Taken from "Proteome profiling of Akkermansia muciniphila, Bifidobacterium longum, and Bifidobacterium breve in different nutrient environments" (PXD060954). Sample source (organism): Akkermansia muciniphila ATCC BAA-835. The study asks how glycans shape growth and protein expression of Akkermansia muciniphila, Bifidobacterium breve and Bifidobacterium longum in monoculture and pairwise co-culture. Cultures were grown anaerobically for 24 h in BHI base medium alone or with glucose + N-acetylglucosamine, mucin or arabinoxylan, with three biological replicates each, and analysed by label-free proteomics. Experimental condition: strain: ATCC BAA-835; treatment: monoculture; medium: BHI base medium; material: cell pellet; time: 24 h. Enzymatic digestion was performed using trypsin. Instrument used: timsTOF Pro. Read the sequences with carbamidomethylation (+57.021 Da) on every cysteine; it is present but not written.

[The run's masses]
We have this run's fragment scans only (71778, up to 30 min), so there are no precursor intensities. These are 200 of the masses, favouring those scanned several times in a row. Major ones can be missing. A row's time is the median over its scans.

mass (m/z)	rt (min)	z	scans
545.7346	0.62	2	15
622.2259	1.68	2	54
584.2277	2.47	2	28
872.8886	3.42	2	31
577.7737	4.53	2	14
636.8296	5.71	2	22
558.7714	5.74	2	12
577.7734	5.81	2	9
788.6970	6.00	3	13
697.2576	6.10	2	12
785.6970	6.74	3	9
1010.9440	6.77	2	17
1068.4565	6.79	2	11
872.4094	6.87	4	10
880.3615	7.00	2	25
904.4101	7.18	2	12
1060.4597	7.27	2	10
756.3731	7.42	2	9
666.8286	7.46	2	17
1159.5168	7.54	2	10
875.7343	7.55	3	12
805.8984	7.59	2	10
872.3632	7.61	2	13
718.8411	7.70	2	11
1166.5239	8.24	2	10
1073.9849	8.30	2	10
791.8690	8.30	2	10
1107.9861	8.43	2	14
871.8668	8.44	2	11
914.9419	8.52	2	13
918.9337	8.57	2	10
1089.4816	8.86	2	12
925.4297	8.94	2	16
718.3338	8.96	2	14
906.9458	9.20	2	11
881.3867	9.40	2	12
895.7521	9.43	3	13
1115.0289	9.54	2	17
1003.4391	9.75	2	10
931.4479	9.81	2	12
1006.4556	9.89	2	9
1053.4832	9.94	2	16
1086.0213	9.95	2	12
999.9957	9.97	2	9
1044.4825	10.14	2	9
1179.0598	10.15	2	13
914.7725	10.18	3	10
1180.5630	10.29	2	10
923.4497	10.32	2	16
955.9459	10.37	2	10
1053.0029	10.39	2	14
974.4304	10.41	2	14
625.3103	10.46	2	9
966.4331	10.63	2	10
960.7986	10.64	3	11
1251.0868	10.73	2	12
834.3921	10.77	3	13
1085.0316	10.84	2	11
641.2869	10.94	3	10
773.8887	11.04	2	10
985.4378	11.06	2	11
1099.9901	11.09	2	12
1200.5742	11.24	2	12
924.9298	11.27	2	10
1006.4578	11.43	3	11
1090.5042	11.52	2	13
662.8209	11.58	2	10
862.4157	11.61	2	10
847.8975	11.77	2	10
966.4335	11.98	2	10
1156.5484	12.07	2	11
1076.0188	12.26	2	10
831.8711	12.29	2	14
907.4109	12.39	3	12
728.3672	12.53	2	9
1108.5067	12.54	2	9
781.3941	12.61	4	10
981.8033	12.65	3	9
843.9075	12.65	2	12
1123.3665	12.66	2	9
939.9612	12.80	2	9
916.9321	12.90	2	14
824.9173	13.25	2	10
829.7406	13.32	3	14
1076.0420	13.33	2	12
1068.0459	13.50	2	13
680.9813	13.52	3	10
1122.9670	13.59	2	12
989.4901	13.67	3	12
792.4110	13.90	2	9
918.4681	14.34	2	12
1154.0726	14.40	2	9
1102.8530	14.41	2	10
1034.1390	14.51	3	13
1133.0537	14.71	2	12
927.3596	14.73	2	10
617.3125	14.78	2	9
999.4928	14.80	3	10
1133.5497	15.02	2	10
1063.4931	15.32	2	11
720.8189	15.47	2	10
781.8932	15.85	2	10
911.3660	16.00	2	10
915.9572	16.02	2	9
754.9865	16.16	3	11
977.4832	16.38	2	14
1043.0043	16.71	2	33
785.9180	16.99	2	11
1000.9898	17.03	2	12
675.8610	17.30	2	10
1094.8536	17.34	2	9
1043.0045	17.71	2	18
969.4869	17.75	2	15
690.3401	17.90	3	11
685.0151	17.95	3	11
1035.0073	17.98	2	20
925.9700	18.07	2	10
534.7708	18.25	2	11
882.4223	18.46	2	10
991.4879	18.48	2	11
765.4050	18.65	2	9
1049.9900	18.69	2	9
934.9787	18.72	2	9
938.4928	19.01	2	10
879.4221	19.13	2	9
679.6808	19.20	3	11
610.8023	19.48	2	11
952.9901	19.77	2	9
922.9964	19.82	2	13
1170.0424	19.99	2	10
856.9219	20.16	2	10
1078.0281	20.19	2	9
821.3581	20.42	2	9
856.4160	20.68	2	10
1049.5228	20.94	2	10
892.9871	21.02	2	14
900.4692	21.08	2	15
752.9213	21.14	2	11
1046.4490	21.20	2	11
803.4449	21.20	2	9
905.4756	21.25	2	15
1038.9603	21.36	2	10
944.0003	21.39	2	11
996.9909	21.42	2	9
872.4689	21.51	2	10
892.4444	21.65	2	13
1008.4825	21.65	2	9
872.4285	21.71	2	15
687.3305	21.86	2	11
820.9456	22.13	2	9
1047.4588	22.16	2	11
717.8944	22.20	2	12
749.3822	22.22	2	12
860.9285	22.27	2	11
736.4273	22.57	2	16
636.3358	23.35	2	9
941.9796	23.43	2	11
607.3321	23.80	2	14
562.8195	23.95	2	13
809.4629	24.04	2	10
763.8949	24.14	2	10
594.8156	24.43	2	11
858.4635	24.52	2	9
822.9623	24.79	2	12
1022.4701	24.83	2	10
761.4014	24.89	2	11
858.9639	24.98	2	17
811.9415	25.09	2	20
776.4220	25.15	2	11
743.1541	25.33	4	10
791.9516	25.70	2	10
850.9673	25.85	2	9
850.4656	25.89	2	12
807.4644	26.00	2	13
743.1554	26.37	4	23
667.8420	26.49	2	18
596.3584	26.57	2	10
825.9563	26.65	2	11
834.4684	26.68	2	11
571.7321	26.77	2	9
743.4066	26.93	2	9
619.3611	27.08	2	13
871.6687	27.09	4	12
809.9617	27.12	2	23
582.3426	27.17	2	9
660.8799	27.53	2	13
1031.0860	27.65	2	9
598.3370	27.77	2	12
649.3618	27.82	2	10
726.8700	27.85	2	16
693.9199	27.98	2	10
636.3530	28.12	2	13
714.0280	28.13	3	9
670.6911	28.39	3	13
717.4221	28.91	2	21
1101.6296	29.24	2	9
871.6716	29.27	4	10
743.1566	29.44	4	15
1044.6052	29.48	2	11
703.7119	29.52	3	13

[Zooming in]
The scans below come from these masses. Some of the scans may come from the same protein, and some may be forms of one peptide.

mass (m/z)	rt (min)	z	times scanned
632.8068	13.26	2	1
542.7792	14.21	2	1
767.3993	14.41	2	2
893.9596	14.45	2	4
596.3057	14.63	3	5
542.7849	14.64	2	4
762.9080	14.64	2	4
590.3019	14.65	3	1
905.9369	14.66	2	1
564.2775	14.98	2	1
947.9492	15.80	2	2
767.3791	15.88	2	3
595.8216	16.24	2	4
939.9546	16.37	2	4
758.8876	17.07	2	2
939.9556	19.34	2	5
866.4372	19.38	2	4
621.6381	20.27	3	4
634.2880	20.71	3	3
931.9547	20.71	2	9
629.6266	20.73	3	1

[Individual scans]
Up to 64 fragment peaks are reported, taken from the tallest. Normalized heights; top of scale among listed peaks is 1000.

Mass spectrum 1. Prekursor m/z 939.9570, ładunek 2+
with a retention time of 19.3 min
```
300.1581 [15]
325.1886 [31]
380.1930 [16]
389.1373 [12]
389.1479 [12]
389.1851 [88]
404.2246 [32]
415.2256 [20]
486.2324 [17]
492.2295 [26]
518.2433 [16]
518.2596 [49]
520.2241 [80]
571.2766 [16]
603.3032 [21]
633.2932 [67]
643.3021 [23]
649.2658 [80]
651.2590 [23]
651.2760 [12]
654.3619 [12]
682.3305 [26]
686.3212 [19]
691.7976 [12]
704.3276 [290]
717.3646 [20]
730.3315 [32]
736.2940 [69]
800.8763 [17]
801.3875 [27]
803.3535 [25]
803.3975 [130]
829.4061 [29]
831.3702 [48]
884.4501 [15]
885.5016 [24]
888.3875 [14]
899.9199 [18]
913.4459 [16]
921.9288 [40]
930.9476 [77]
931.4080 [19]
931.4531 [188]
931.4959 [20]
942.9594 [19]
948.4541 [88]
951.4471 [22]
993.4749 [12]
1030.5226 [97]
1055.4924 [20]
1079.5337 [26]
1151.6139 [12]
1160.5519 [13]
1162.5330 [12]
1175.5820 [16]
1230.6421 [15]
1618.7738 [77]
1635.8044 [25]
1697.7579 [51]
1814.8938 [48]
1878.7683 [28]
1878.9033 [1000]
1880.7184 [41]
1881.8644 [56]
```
Best match: M[Oxidation]IQMESLVQVADNTGAR (98%)
Annotation: {"b3-CH4SO": 325.1886, "int. QME": 389.1479, "b3": 389.1851, "y4": 404.2246, "a4": 492.2295, "y5": 518.2596, "b4": 520.2241, "y6": 633.2932, "b5": 649.2658, "y7-H2O": 686.3212, "y7": 704.3276, "b6": 736.2940, "y15-H2O++": 800.8763, "y15-NH3++": 801.3875, "y8": 803.3975, "b7-H2O": 831.3702, "b8-CH4SO": 884.4501, "y9-H2O": 913.4459, "p-H2O++": 930.9476, "b8-NH3": 931.4080, "y9": 931.4531, "b8": 948.4541, "y10": 1030.5226, "b10": 1175.5820, "y12": 1230.6421, "y15": 1618.7738, "p": 1878.9033}

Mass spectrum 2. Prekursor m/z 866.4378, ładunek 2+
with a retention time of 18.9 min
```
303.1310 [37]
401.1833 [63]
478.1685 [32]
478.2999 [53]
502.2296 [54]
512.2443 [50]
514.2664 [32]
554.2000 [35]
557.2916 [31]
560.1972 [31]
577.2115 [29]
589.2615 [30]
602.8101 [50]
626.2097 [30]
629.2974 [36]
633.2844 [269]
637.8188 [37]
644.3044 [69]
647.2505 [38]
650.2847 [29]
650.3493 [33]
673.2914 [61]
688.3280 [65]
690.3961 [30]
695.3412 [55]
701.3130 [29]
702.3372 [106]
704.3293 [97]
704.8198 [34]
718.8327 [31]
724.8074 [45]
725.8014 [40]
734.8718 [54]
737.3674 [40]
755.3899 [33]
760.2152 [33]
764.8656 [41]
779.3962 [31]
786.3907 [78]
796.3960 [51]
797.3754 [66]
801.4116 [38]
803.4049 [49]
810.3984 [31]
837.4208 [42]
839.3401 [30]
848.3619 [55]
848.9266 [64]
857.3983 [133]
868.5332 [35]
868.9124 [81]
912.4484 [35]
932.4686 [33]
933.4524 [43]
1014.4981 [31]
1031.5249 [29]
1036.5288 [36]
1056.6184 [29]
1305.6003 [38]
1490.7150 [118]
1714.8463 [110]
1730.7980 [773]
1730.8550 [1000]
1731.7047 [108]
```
Compared with scan 1, this peptide measures about 147.04 Da lighter. Recurring here: that scan's y6, y7 and y8. Moved by the same mass: that scan's b5 to 502.2296 (b4 here), b6 to 589.2615 (b5 here), b8 to 801.4116 (b7 here).
Best match: IQMESLVQVADNTGAR (99%)
Annotation: {"b4": 502.2296, "b5": 589.2615, "y6": 633.2844, "b6": 702.3372, "y7": 704.3293, "b7": 801.4116, "y8": 803.4049, "b8-NH3": 912.4484, "y14": 1490.7150}

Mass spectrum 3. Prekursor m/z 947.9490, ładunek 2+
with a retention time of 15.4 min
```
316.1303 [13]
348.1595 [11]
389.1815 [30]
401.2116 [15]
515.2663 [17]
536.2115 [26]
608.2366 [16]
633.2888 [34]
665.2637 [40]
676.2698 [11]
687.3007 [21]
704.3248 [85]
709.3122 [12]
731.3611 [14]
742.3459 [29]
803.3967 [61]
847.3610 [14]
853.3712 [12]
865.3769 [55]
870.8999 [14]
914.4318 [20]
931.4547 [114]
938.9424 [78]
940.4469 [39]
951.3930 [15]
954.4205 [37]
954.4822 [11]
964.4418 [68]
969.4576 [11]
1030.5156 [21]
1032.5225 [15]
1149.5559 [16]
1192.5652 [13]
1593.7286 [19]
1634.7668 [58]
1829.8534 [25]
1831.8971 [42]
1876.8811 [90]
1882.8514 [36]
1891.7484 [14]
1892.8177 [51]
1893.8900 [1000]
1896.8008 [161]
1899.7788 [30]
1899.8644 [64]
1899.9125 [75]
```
Relative to scan 1, this peptide measures about 15.98 Da heavier. Shared peaks include that scan's b3, y6, y7, y8, y9 and y10. Moved by the same mass: that scan's b4 to 536.2115, b5 to 665.2637, b8 to 964.4418, y15 to 1634.7668.
Best match: M[Oxidation]IQM[Oxidation]ESLVQVADNTGAR (99%)
Annotation: {"b3": 389.1815, "b4": 536.2115, "y6": 633.2888, "b5": 665.2637, "y7-NH3": 687.3007, "y7": 704.3248, "y8": 803.3967, "b7-H2O": 847.3610, "b7": 865.3769, "y9-NH3": 914.4318, "y9": 931.4547, "p-H2O++": 938.9424, "b8": 964.4418, "y10": 1030.5156, "y15": 1634.7668}

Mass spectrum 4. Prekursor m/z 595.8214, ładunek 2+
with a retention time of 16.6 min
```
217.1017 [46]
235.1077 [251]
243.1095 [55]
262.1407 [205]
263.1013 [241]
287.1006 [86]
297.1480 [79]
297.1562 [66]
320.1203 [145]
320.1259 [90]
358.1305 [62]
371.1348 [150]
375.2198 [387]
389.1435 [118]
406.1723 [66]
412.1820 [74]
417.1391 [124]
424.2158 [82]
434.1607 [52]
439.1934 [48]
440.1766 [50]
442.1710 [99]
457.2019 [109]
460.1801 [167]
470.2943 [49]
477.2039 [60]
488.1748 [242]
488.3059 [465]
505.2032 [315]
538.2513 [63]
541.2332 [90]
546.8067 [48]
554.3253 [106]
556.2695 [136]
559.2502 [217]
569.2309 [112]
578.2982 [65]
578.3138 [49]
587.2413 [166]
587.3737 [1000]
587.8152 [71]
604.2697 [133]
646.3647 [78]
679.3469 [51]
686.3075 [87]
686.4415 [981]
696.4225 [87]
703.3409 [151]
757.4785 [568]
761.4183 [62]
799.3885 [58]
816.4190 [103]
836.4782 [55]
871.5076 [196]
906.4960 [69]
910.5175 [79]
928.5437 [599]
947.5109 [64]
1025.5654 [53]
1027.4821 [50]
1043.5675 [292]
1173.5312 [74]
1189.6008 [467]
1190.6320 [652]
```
Best match: FDGNAVVIIDK (99%)
Annotation: {"a2": 235.1077, "int. GNA": 243.1095, "y2": 262.1407, "b2": 263.1013, "b3": 320.1259, "y3": 375.2198, "a4": 406.1723, "b4-NH3": 417.1391, "b4": 434.1607, "y4-H2O": 470.2943, "a5": 477.2039, "b5-NH3": 488.1748, "y4": 488.3059, "b5": 505.2032, "b6-NH3": 587.2413, "y5": 587.3737, "b6": 604.2697, "b7-NH3": 686.3075, "y6": 686.4415, "b7": 703.3409, "y7": 757.4785, "b8-NH3": 799.3885, "b8": 816.4190, "y8": 871.5076, "y9-H2O": 910.5175, "y9": 928.5437, "y10-H2O": 1025.5654, "y10": 1043.5675, "p": 1190.6320}

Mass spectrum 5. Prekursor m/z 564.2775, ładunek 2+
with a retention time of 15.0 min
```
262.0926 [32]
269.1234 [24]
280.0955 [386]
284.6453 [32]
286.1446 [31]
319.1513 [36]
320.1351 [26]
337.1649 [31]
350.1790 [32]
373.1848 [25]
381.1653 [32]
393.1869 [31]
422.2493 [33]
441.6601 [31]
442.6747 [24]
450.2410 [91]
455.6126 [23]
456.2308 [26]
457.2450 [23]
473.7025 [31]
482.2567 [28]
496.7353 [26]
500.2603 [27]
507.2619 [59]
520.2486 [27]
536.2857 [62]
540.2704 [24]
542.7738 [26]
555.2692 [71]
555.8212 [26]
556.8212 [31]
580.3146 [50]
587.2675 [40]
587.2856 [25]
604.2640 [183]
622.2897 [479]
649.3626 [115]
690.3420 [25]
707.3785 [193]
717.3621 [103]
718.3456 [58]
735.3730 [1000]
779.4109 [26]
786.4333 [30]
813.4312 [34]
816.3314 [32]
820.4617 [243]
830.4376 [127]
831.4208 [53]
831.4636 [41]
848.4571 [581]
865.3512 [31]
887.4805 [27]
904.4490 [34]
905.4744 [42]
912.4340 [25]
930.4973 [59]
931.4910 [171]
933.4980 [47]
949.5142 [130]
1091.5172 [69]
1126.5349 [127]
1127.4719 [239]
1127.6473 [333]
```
Best match: QAHIGDIITC (99%)
Annotation: {"y2": 280.0955, "b3-H2O": 319.1513, "b3-NH3": 320.1351, "b3": 337.1649, "y3": 393.1869, "a4": 422.2493, "b4": 450.2410, "b5": 507.2619, "p-H2O++": 555.2692, "b6": 622.2897, "a7": 707.3785, "b7-H2O": 717.3621, "b7-NH3": 718.3456, "b7": 735.3730, "a8": 820.4617, "b8-H2O": 830.4376, "b8-NH3": 831.4208, "b8": 848.4571, "b9-H2O": 931.4910, "b9": 949.5142}

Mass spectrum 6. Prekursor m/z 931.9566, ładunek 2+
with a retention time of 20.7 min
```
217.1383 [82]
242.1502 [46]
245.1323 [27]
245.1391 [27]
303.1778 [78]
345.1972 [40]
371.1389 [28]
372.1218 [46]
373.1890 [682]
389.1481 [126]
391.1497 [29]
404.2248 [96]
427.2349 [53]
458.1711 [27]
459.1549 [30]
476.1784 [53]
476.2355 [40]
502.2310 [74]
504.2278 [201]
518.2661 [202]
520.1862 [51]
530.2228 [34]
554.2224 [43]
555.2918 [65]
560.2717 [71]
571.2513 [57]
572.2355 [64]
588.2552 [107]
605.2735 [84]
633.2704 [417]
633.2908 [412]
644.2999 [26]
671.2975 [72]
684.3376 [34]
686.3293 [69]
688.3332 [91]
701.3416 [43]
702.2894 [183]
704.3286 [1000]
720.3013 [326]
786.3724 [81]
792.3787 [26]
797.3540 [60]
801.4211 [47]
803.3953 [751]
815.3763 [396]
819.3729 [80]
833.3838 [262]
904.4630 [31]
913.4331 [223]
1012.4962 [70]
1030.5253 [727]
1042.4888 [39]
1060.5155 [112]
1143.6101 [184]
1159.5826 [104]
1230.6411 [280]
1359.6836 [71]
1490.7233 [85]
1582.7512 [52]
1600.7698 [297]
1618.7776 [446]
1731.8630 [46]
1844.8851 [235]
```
Relative to scan 1, this peptide measures about 16.00 Da lighter. Shared peaks include scan 1's y4, y5, y6, y7, y8, y10 and y15. Shifted by that mass: scan 1's b3 to 373.1890, b4 to 504.2278, b5 to 633.2704, b6 to 720.3013, b10 to 1159.5826.
Best match: MIQMESLVQVADNTGAR (99%)
Annotation: {"a2": 217.1383, "int. IQ": 242.1502, "b2": 245.1323, "y3": 303.1778, "a3": 345.1972, "int. QME-H2O": 371.1389, "b3": 373.1890, "int. QME": 389.1481, "y4": 404.2248, "int. QMES": 476.1784, "a4": 476.2355, "int. IQME": 502.2310, "b4": 504.2278, "y5": 518.2661, "a5": 605.2735, "b5": 633.2704, "y6": 633.2908, "y7-H2O": 686.3293, "b6-H2O": 702.2894, "y7": 704.3286, "b6": 720.3013, "y8-NH3": 786.3724, "y8": 803.3953, "b7-H2O": 815.3763, "b7": 833.3838, "y9-H2O": 913.4331, "y10": 1030.5253, "b9-H2O": 1042.4888, "b9": 1060.5155, "y11": 1143.6101, "b10": 1159.5826, "y13": 1359.6836, "y14": 1490.7233, "y15-H2O": 1600.7698, "y15": 1618.7776, "y16": 1731.8630}

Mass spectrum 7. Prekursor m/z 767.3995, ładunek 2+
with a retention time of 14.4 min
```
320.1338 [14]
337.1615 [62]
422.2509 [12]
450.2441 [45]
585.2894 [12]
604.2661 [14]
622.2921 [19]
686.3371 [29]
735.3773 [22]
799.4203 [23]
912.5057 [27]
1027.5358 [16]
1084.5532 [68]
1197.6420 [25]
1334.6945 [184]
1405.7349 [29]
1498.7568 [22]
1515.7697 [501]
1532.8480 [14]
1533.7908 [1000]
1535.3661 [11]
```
Relative to scan 5, the neutral mass is about 406.24 Da heavier. The peaks in common include scan 5's b3, b4, b6 and b7. Moved by the same mass: that scan's y2 to 686.3371 (y5 here), y3 to 799.4203 (y6 here).
Best match: QAHIGDIITCHIR (99%)
Annotation: {"b3-NH3": 320.1338, "b3": 337.1615, "a4": 422.2509, "b4": 450.2441, "y4": 585.2894, "b6": 622.2921, "y5": 686.3371, "b7": 735.3773, "y6": 799.4203, "y7": 912.5057, "y8": 1027.5358, "y9": 1084.5532, "y10": 1197.6420, "y11": 1334.6945, "y12": 1405.7349, "p": 1533.7908}

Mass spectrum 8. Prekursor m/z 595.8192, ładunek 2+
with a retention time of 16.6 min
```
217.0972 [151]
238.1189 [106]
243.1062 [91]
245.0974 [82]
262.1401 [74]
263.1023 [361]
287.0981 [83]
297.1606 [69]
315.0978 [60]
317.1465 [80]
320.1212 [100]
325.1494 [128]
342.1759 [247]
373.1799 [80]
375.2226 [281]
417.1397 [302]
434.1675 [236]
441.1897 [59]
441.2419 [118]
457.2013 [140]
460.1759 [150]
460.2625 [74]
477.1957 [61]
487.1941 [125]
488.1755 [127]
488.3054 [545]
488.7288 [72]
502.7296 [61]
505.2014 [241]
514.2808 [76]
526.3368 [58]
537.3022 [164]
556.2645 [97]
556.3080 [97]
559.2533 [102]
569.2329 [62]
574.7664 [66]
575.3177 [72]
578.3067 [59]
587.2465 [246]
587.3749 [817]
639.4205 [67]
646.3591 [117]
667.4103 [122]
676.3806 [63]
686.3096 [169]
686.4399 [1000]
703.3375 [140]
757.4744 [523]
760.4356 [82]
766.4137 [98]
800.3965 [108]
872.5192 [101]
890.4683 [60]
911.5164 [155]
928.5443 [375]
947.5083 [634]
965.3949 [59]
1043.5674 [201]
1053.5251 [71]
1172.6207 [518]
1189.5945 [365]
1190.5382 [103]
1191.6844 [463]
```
The same precursor as scan 4 and at about the same time. Recurring here: that scan's y2, y3, y4, y5, y6, y7, y9 and y10.
Best match: FDGNAVVIIDK (90%)
Annotation: {"int. GNA": 243.1062, "y2": 262.1401, "b2": 263.1023, "int. DGN": 287.0981, "b3": 320.1212, "int. GNAV": 342.1759, "y3": 375.2226, "b4-NH3": 417.1397, "b4": 434.1675, "b5-H2O": 487.1941, "b5-NH3": 488.1755, "y4": 488.3054, "b5": 505.2014, "b6-NH3": 587.2465, "y5": 587.3749, "b7-NH3": 686.3096, "y6": 686.4399, "b7": 703.3375, "y7": 757.4744, "y9": 928.5443, "y10": 1043.5674}

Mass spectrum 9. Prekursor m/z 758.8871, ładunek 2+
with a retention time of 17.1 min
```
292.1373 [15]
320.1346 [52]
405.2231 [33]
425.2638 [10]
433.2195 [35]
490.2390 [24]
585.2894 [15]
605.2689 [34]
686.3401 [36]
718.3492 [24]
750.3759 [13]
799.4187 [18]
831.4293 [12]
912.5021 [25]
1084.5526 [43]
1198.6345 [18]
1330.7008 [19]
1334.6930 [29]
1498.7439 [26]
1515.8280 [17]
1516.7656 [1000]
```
Compared with scan 7, this peptide measures about 17.02 Da lighter. Recurring here: that scan's y4, y5, y6, y7, y9 and y11. Moved by the same mass: scan 7's b3 to 320.1346, b4 to 433.2195, b6 to 605.2689, b7 to 718.3492.
Best match: [Gln->pyro-Glu]-QAHIGDIITCHIR (99%)
Annotation: {"a3": 292.1373, "b3": 320.1346, "a4": 405.2231, "y3": 425.2638, "b4": 433.2195, "b5": 490.2390, "y4": 585.2894, "b6": 605.2689, "y5": 686.3401, "b7": 718.3492, "p-NH3++": 750.3759, "y6": 799.4187, "b8": 831.4293, "y7": 912.5021, "y9": 1084.5526, "y11": 1334.6930, "p": 1516.7656}

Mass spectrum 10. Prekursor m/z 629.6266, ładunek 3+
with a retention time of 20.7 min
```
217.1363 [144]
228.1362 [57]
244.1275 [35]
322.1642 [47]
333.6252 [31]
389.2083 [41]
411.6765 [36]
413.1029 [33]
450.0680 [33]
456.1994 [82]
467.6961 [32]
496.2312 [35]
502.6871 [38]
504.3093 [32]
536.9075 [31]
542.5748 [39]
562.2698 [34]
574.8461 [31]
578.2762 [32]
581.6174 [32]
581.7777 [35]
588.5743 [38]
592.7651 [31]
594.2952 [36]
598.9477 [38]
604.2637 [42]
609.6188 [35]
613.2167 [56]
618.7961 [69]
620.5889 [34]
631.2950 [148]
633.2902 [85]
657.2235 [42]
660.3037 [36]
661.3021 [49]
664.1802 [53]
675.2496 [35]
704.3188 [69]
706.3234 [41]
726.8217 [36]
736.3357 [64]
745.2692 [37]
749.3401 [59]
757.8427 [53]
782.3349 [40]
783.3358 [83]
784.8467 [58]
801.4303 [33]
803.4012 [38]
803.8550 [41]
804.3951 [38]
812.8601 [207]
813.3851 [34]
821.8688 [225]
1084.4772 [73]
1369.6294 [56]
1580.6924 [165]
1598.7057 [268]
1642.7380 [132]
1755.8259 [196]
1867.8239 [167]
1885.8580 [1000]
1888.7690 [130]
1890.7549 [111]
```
Compared with scan 6, this peptide measures about 23.96 Da heavier. The peaks in common include scan 6's y6, y7 and y8. Moved by the same mass: that scan's b5 to 657.2235, b9 to 1084.4772, y15 to 1642.7380, y16 to 1755.8259.
Best match: MIQMESLVQVADNTGAR, carrying an aluminium ion in place of three protons (+23.958 Da) at an undetermined site (90%)
Annotation: {"a2": 217.1363, "int. QME[Cation:Al]": 413.1029, "y6": 633.2902, "b5": 657.2235, "y7": 704.3188, "y14-NH3++": 749.3401, "y14++": 757.8427, "y8": 803.4012, "y15-H2O++": 812.8601, "y15++": 821.8688, "b9": 1084.4772, "b12": 1369.6294, "y15": 1642.7380, "y16": 1755.8259}

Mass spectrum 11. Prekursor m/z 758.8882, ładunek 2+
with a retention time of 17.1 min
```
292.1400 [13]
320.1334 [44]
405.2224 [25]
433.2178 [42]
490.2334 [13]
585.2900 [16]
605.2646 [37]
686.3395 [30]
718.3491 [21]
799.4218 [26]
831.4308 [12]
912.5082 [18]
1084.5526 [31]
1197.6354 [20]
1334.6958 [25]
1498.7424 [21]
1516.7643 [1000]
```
The same precursor as scan 9 and at about the same time. Shared peaks include scan 9's b7, b8, y4, y5, y6, y7, y9 and y11.
Best match: [Gln->pyro-Glu]-QAHIGDIITCHIR (99%)
Annotation: {"a3": 292.1400, "b3": 320.1334, "a4": 405.2224, "b4": 433.2178, "y4": 585.2900, "b6": 605.2646, "y5": 686.3395, "b7": 718.3491, "y6": 799.4218, "b8": 831.4308, "y7": 912.5082, "y9": 1084.5526, "y10": 1197.6354, "y11": 1334.6958, "p": 1516.7643}

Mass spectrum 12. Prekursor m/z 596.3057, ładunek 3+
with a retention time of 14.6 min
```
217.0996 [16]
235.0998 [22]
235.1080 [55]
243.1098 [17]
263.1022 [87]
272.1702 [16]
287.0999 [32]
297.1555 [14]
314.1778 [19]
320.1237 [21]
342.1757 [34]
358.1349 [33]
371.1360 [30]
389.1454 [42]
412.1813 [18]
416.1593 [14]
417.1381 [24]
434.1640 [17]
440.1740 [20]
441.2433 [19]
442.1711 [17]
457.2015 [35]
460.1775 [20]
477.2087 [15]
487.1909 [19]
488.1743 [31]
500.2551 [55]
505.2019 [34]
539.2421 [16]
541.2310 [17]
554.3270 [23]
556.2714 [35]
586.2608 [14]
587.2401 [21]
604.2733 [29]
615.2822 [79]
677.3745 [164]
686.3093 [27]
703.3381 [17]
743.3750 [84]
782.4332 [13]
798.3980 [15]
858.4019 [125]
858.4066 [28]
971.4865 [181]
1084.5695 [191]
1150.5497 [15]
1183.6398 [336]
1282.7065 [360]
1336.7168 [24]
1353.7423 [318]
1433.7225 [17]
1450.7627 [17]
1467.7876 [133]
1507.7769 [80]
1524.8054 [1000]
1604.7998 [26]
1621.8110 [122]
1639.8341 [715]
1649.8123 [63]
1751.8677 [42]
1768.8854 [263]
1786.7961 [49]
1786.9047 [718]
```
Against scan 4, this peptide measures about 596.27 Da heavier. Recurring here: that scan's b2, b3, b4, b5, b6 and b7. Moved by the same mass: scan 4's y2 to 858.4066 (y7 here), y3 to 971.4865 (y8 here), y4 to 1084.5695 (y9 here), y5 to 1183.6398 (y10 here), y6 to 1282.7065 (y11 here).
Best match: FDGNAVVIIDKDNNPR (99%)
Annotation: {"a2": 235.1080, "int. GNA": 243.1098, "b2": 263.1022, "y2": 272.1702, "int. DGN": 287.0999, "b3": 320.1237, "int. GNAV": 342.1757, "int. DGNA": 358.1349, "b4-H2O": 416.1593, "b4-NH3": 417.1381, "b4": 434.1640, "a5": 477.2087, "b5-H2O": 487.1909, "b5-NH3": 488.1743, "y4": 500.2551, "b5": 505.2019, "b6-H2O": 586.2608, "b6-NH3": 587.2401, "b6": 604.2733, "y5": 615.2822, "y12++": 677.3745, "b7-NH3": 686.3093, "b7": 703.3381, "y6": 743.3750, "y7": 858.4066, "y8": 971.4865, "y9": 1084.5695, "y10": 1183.6398, "y11": 1282.7065, "y12-NH3": 1336.7168, "y12": 1353.7423, "y13-NH3": 1450.7627, "y13": 1467.7876, "y14-NH3": 1507.7769, "y14": 1524.8054, "y15-H2O": 1621.8110, "y15": 1639.8341, "p": 1786.9047}

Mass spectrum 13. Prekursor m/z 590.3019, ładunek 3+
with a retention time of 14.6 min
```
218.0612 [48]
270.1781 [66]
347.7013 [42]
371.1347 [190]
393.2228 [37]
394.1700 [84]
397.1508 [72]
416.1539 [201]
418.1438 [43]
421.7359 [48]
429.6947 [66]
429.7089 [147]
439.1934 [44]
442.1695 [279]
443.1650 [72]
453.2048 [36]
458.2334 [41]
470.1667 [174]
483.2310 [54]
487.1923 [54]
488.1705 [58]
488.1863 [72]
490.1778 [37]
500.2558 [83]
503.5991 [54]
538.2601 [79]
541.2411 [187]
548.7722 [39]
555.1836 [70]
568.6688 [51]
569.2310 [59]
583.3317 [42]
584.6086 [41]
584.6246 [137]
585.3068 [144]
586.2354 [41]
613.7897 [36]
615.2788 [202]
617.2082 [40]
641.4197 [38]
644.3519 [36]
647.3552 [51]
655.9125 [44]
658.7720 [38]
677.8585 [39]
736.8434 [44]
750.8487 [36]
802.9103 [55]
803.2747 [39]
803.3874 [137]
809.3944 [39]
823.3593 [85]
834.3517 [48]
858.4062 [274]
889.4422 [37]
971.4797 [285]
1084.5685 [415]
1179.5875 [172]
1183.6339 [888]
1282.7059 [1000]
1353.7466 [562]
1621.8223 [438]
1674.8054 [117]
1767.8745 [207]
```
Relative to scan 12, the neutral mass is about 18.01 Da lighter. Shared peaks include that scan's y4, y5, y7, y8, y9, y10, y11 and y12. Moved by the same mass: scan 12's b4 to 416.1539, b5 to 487.1923, y15 to 1621.8223.
Best match: FD[Dehydrated]GNAVVIIDKDNNPR (85%)
Annotation: {"int. AVV": 270.1781, "b4": 416.1539, "y7++": 429.7089, "b5-NH3": 470.1667, "y4-NH3": 483.2310, "b5": 487.1923, "y4": 500.2558, "b6-NH3": 569.2310, "p-NH3+++": 584.6246, "y5": 615.2788, "y15-NH3++": 802.9103, "y7": 858.4062, "y8": 971.4797, "y9": 1084.5685, "y10": 1183.6339, "y11": 1282.7059, "y12": 1353.7466, "y15": 1621.8223}

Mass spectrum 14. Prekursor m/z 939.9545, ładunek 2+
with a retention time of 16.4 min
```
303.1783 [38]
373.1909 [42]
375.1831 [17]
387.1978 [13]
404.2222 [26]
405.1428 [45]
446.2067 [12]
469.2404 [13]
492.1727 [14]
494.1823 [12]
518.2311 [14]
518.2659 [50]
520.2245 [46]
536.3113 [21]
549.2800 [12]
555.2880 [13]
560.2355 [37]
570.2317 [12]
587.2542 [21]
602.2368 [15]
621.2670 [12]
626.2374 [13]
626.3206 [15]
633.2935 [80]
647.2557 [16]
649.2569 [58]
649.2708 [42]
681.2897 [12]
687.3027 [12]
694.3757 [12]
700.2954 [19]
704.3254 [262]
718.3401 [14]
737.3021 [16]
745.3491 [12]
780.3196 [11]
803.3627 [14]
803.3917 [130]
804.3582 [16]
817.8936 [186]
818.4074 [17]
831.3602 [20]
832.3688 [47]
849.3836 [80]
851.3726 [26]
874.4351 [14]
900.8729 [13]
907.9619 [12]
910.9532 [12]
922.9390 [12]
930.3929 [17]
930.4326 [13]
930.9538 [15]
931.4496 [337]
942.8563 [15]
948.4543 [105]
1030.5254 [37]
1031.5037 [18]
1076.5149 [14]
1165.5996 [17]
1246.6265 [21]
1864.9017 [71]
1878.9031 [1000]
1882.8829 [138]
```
Same precursor as scan 1, but 3 min earlier. A modification may sit on another residue here, which would move the fragments between the two sites. Shared peaks include that scan's b8, y4, y5, y6, y7, y8, y9 and y10.
Best match: MIQM[Oxidation]ESLVQVADNTGAR (99%)
Annotation: {"y3": 303.1783, "b3": 373.1909, "y4-NH3": 387.1978, "y4": 404.2222, "int. QM[Oxidation]E": 405.1428, "int. QM[Oxidation]ES": 492.1727, "int. IQM[Oxidation]E": 518.2311, "y5": 518.2659, "b4": 520.2245, "y6": 633.2935, "b5": 649.2708, "y7-NH3": 687.3027, "y7": 704.3254, "y14-NH3++": 745.3491, "y8": 803.3917, "y15++": 817.8936, "b7-H2O": 831.3602, "b7-NH3": 832.3688, "b7": 849.3836, "y16++": 874.4351, "p-CH4SO++": 907.9619, "b8-H2O": 930.4326, "p-H2O++": 930.9538, "y9": 931.4496, "b8": 948.4543, "y10": 1030.5254, "b9": 1076.5149, "b11": 1246.6265, "p": 1878.9031}

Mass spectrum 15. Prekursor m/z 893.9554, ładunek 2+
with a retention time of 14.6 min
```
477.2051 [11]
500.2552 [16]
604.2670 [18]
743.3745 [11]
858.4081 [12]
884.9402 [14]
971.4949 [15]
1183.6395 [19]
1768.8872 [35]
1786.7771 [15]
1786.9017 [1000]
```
Same neutral mass as scan 12, in a different charge state and at about the same time. Recurring here: that scan's b6, y4, y6, y7, y8 and y10.
Best match: FDGNAVVIIDKDNNPR (90%)
Annotation: {"y4": 500.2552, "b6": 604.2670, "y6": 743.3745, "y7": 858.4081, "p-H2O++": 884.9402, "y8": 971.4949, "y10": 1183.6395, "p": 1786.9017}

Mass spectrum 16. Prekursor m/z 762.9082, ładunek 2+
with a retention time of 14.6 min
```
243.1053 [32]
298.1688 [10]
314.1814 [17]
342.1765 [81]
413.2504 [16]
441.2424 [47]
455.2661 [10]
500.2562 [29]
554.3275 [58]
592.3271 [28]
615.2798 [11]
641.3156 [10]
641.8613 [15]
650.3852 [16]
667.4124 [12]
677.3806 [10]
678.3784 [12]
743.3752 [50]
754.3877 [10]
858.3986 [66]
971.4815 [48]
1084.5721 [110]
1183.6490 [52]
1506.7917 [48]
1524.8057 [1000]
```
Compared with scan 12, this peptide measures about 262.09 Da lighter. Shared peaks include scan 12's y4, y5, y6, y7, y8, y9, y10 and y12++. Moved by the same mass: that scan's b5 to 243.1053 (b3 here), b6 to 342.1765 (b4 here), b7 to 441.2424 (b5 here).
Best match: GNAVVIIDKDNNPR (99%)
Annotation: {"b3": 243.1053, "a4": 314.1814, "b4": 342.1765, "a5": 413.2504, "b5": 441.2424, "y4": 500.2562, "b6": 554.3275, "y10++": 592.3271, "y5": 615.2798, "y11++": 641.8613, "b7-NH3": 650.3852, "b7": 667.4124, "y12++": 677.3806, "y6": 743.3752, "p-NH3++": 754.3877, "y7": 858.3986, "y8": 971.4815, "y9": 1084.5721, "y10": 1183.6490, "p": 1524.8057}

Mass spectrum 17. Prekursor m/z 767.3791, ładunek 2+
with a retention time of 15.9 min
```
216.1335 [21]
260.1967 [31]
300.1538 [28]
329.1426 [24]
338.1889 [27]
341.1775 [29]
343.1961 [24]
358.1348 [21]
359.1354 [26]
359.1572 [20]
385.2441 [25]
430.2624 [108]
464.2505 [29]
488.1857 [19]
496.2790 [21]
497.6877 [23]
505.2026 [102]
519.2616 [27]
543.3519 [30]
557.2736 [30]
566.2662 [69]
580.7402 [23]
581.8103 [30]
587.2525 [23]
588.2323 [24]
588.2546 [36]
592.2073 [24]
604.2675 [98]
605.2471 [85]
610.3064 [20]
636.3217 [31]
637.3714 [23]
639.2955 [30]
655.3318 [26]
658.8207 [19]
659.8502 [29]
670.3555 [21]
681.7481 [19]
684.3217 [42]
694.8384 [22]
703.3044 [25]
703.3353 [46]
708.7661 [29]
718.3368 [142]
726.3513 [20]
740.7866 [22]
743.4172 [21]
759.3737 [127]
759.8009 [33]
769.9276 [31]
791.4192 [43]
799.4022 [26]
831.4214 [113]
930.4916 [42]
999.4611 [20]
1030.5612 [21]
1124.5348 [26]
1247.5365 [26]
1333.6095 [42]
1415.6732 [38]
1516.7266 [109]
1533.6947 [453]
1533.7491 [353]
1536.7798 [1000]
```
Relative to scan 12, this peptide measures about 253.15 Da lighter. The peaks in common include scan 12's b5, b6 and b7. Shifted by that mass: scan 12's y7 to 605.2471 (y5 here), y8 to 718.3368 (y6 here), y9 to 831.4214 (y7 here), y10 to 930.4916 (y8 here).
Best match: FDGNAVVIIDKDNN (90%)
Annotation: {"b5-NH3": 488.1857, "b5": 505.2026, "b6-NH3": 587.2525, "y5-NH3": 588.2323, "b6": 604.2675, "y5": 605.2471, "y12++": 636.3217, "b7": 703.3353, "y6": 718.3368, "b8-NH3": 799.4022, "y7": 831.4214, "y8": 930.4916, "p": 1533.7491}

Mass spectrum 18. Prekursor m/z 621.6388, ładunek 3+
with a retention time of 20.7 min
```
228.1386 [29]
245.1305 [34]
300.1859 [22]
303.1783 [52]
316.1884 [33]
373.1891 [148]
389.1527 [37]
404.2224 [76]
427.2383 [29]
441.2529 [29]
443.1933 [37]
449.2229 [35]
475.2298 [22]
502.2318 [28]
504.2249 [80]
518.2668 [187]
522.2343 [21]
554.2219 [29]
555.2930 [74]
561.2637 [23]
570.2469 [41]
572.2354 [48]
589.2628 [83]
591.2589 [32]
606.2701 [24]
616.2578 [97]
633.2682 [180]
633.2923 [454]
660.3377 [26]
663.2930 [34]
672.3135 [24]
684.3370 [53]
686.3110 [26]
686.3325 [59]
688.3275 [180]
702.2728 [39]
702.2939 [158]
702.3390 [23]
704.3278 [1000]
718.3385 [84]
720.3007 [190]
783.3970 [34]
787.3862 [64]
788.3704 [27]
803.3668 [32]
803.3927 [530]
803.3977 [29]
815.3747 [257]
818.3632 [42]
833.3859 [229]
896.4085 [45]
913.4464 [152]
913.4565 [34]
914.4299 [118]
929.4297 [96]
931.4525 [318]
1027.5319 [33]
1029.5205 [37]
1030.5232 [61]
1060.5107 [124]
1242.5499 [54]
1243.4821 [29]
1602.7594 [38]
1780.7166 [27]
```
The same neutral mass as scan 6, at another charge and at about the same time. The peaks in common include that scan's b9, y3, y4, y5, y6, y7, y8 and y10.
Best match: MIQMESLVQVADNTGAR (99%)
Annotation: {"b2": 245.1305, "y3": 303.1783, "b3": 373.1891, "y4": 404.2224, "int. IQME": 502.2318, "b4": 504.2249, "y5": 518.2668, "b5": 633.2682, "y6": 633.2923, "y7-H2O": 686.3110, "b6-H2O": 702.2939, "y7": 704.3278, "b6": 720.3007, "y8": 803.3977, "b7-H2O": 815.3747, "b7": 833.3859, "y9-H2O": 913.4464, "y9": 931.4525, "y10": 1030.5232, "b9": 1060.5107}

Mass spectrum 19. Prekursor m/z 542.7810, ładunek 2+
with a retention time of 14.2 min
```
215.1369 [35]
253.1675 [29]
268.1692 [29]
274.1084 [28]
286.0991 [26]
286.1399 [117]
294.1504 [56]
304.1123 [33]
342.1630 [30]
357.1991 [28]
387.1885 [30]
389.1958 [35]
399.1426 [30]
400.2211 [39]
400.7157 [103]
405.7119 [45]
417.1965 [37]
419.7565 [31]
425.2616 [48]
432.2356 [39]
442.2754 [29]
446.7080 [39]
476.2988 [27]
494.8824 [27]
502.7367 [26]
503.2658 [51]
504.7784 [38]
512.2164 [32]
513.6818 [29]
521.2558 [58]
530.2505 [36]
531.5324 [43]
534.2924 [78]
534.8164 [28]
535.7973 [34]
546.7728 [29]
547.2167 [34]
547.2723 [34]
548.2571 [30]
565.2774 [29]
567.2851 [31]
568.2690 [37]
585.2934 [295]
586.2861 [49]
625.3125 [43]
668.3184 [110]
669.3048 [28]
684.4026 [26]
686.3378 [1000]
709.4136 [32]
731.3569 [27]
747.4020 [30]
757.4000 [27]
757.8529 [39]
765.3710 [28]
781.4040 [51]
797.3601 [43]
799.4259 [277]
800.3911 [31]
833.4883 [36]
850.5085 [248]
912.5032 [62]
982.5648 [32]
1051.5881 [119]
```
Relative to scan 7, this peptide measures about 449.24 Da lighter. Shared peaks include scan 7's y4, y5, y6 and y7. Moved by the same mass: that scan's b7 to 286.1399 (b3 here).
Best match: GDIITCHIR (99%)
Annotation: {"int. IT": 215.1369, "b3": 286.1399, "int. TCH": 399.1426, "y6++": 400.2211, "y3": 425.2616, "y4-H2O": 567.2851, "y4-NH3": 568.2690, "y4": 585.2934, "y5": 686.3378, "y6-H2O": 781.4040, "b7": 797.3601, "y6": 799.4259, "y7": 912.5032}

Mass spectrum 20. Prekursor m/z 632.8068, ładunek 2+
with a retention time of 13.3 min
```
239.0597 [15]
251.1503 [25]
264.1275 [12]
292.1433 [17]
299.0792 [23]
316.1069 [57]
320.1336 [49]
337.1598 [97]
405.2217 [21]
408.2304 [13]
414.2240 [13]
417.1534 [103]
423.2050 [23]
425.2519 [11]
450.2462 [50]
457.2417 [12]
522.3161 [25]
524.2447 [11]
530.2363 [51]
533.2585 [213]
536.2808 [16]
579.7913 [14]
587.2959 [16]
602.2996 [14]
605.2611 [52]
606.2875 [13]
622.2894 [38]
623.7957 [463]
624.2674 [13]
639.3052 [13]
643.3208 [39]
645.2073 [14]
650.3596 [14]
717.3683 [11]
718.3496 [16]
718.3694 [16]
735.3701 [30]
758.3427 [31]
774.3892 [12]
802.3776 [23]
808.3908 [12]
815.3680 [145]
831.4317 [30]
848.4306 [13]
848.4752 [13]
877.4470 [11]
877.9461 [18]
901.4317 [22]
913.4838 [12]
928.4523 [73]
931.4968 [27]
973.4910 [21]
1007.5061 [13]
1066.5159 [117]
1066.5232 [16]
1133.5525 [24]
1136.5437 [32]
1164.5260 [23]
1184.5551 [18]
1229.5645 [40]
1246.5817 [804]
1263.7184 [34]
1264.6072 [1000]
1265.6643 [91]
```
Relative to scan 5, this peptide measures about 137.06 Da heavier. Shared peaks include scan 5's b3, b4, b6 and b7. Moved by the same mass: scan 5's y2 to 417.1534 (y3 here), y3 to 530.2363 (y4 here).
Best match: QAHIGDIITCH (99%)
Annotation: {"y2": 316.1069, "b3-NH3": 320.1336, "b3": 337.1598, "y3": 417.1534, "b4": 450.2462, "y4": 530.2363, "y9++": 533.2585, "b6-NH3": 605.2611, "b6": 622.2894, "p-H2O++": 623.7957, "y5": 643.3208, "b7-H2O": 717.3683, "b7-NH3": 718.3496, "b7": 735.3701, "y6": 758.3427, "y7": 815.3680, "b8-NH3": 831.4317, "y8": 928.4523, "b9-H2O": 931.4968, "y10": 1136.5437, "p": 1264.6072}

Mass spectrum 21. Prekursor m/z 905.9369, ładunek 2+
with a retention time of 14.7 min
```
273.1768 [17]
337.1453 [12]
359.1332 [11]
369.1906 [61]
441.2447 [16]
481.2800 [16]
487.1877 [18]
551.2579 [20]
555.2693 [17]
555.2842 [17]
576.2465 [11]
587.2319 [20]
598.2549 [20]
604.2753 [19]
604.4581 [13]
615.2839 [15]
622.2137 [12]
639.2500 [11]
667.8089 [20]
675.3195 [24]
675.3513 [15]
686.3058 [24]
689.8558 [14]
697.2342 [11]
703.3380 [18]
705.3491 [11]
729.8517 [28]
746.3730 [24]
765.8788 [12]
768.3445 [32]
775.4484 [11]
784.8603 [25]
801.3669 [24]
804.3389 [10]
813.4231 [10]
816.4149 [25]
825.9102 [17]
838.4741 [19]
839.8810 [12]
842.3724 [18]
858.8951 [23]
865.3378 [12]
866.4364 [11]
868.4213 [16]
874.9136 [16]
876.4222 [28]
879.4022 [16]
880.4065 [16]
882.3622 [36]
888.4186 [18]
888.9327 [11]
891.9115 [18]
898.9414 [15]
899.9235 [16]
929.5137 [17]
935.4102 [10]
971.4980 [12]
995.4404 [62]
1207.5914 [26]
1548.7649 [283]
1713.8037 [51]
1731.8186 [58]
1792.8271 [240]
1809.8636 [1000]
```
Best match: FDGNAVVIIDKDNNPR and an aluminium ion in place of three protons (+23.958 Da), position not fixed by the fragments (40%)
Annotation: {"y3-NH3": 369.1906, "b5-H2O": 487.1877, "b6": 604.2753, "y5-NH3": 622.2137, "y5": 639.2500, "b7-NH3": 686.3058, "b7": 703.3380, "y13++": 746.3730, "y14-H2O++": 765.8788, "b8": 816.4149, "y7-NH3": 865.3378, "y7": 882.3622, "b9": 929.5137, "y8": 995.4404, "y10": 1207.5914, "y14": 1548.7649}

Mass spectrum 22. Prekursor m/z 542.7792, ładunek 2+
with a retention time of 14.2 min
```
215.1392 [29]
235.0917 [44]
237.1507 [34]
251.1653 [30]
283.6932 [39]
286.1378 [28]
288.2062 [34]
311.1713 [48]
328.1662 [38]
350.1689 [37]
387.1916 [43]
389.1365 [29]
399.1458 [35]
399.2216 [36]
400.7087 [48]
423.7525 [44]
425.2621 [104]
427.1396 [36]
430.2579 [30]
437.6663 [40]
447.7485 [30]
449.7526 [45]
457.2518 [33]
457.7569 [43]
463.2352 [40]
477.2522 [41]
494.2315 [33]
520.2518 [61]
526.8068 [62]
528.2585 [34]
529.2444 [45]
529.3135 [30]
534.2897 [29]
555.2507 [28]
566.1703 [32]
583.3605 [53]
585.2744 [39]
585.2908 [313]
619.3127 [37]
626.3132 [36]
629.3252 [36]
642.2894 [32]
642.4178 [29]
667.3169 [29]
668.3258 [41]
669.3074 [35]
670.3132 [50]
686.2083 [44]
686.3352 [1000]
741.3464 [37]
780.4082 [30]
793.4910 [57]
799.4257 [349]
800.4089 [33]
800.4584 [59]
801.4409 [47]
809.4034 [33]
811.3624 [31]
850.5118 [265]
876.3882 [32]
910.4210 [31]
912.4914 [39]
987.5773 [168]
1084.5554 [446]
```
The same precursor as scan 19 and at about the same time. Shared peaks include that scan's b3, y3, y4, y5, y6 and y7.
Best match: GDIITCHIR (99%)
Annotation: {"int. IT": 215.1392, "b3": 286.1378, "y2": 288.2062, "int. TCH": 399.1458, "b4": 399.2216, "y3": 425.2621, "y7-H2O++": 447.7485, "y4": 585.2908, "b6-H2O": 642.2894, "y5-H2O": 668.3258, "y5-NH3": 669.3074, "y5": 686.3352, "y6": 799.4257, "y7": 912.4914, "p": 1084.5554}

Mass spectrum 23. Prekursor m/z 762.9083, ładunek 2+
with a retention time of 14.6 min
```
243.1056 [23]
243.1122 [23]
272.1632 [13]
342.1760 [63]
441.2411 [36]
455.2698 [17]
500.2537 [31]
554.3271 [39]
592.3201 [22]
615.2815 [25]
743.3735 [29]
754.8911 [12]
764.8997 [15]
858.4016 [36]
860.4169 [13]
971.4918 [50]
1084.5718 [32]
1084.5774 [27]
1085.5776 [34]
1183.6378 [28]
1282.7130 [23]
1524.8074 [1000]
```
The same precursor as scan 16 and at about the same time. Shared peaks include scan 16's y4, y5, y6, y7, y8, y9, y10 and y10++.
Best match: GNAVVIIDKDNNPR (99%)
Annotation: {"b3": 243.1056, "b4": 342.1760, "b5": 441.2411, "y4": 500.2537, "b6": 554.3271, "y10++": 592.3201, "y5": 615.2815, "y6": 743.3735, "y7": 858.4016, "y8": 971.4918, "y9": 1084.5718, "y9 M+1": 1085.5776, "y10": 1183.6378, "y11": 1282.7130, "p": 1524.8074}

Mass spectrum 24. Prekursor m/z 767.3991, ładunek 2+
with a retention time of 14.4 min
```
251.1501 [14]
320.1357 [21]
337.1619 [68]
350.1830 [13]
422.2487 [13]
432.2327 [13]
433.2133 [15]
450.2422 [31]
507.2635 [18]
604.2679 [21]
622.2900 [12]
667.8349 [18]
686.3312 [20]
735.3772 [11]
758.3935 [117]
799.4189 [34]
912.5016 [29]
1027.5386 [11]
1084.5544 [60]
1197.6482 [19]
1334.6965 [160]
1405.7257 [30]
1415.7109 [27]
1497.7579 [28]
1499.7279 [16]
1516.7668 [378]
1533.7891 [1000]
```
The same precursor as scan 7 and at about the same time. The peaks in common include scan 7's y5, y6, y7, y8, y9, y10, y11 and y12.
Best match: QAHIGDIITCHIR (99%)
Annotation: {"b3-NH3": 320.1357, "b3": 337.1619, "a4": 422.2487, "b4-H2O": 432.2327, "b4-NH3": 433.2133, "b4": 450.2422, "b5": 507.2635, "b6-H2O": 604.2679, "b6": 622.2900, "y5": 686.3312, "b7": 735.3772, "p-H2O++": 758.3935, "y6": 799.4189, "y7": 912.5016, "y8": 1027.5386, "y9": 1084.5544, "y10": 1197.6482, "y11": 1334.6965, "y12": 1405.7257, "p": 1533.7891}

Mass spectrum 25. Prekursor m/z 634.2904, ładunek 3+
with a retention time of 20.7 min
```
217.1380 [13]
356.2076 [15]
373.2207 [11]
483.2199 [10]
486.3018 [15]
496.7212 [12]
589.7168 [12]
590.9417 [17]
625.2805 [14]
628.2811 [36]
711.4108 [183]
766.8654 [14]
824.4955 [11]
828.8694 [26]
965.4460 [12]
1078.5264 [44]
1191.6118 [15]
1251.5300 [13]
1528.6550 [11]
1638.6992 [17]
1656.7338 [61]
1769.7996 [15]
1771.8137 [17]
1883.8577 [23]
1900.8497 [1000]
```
Best match: unassigned

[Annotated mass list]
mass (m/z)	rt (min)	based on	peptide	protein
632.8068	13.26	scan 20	QAHIGDIITCH	rplN
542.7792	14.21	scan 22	GDIITCHIR	rplN
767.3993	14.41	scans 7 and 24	QAHIGDIITCHIR	rplN
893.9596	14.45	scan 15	FDGNAVVIIDKDNNPR	rplN
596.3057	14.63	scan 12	FDGNAVVIIDKDNNPR	rplN
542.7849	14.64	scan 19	GDIITCHIR	rplN
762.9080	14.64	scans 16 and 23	GNAVVIIDKDNNPR	rplN
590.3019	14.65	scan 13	FD[Dehydrated]GNAVVIIDKDNNPR	rplN
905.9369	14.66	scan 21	FDGNAVVIIDKDNNPR + an aluminium ion in place of three protons (+23.958 Da) (site open) (only a guess)	rplN, if the peptide is right
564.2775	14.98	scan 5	QAHIGDIITC	rplN
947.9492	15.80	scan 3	M[Oxidation]IQM[Oxidation]ESLVQVADNTGAR	rplN
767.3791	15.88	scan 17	FDGNAVVIIDKDNN	rplN
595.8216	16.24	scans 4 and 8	FDGNAVVIIDK	rplN
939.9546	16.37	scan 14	MIQM[Oxidation]ESLVQVADNTGAR	rplN
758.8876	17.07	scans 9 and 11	[Gln->pyro-Glu]-QAHIGDIITCHIR	rplN
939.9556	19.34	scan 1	M[Oxidation]IQMESLVQVADNTGAR	rplN
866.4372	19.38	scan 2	IQMESLVQVADNTGAR	rplN
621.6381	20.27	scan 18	MIQMESLVQVADNTGAR	rplN
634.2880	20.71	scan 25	unlabelled	-
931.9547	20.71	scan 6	MIQMESLVQVADNTGAR	rplN
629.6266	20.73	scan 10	MIQMESLVQVADNTGAR with an aluminium ion in place of three protons (+23.958 Da) (unlocalised)	rplN

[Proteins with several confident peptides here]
- Scans 1, 2, 3, 4, 5, 6, 7, 8, 9, 10, 11, 12, 13, 14, 15, 16, 17, 18, 19, 20, 22, 23 and 24: 10 peptides of Large ribosomal subunit protein uL14 (rplN, B2UMS9). These scans cover residues 1-17, 31-43 and 78-93 of its 121 residues. Scan 21 may belong here too.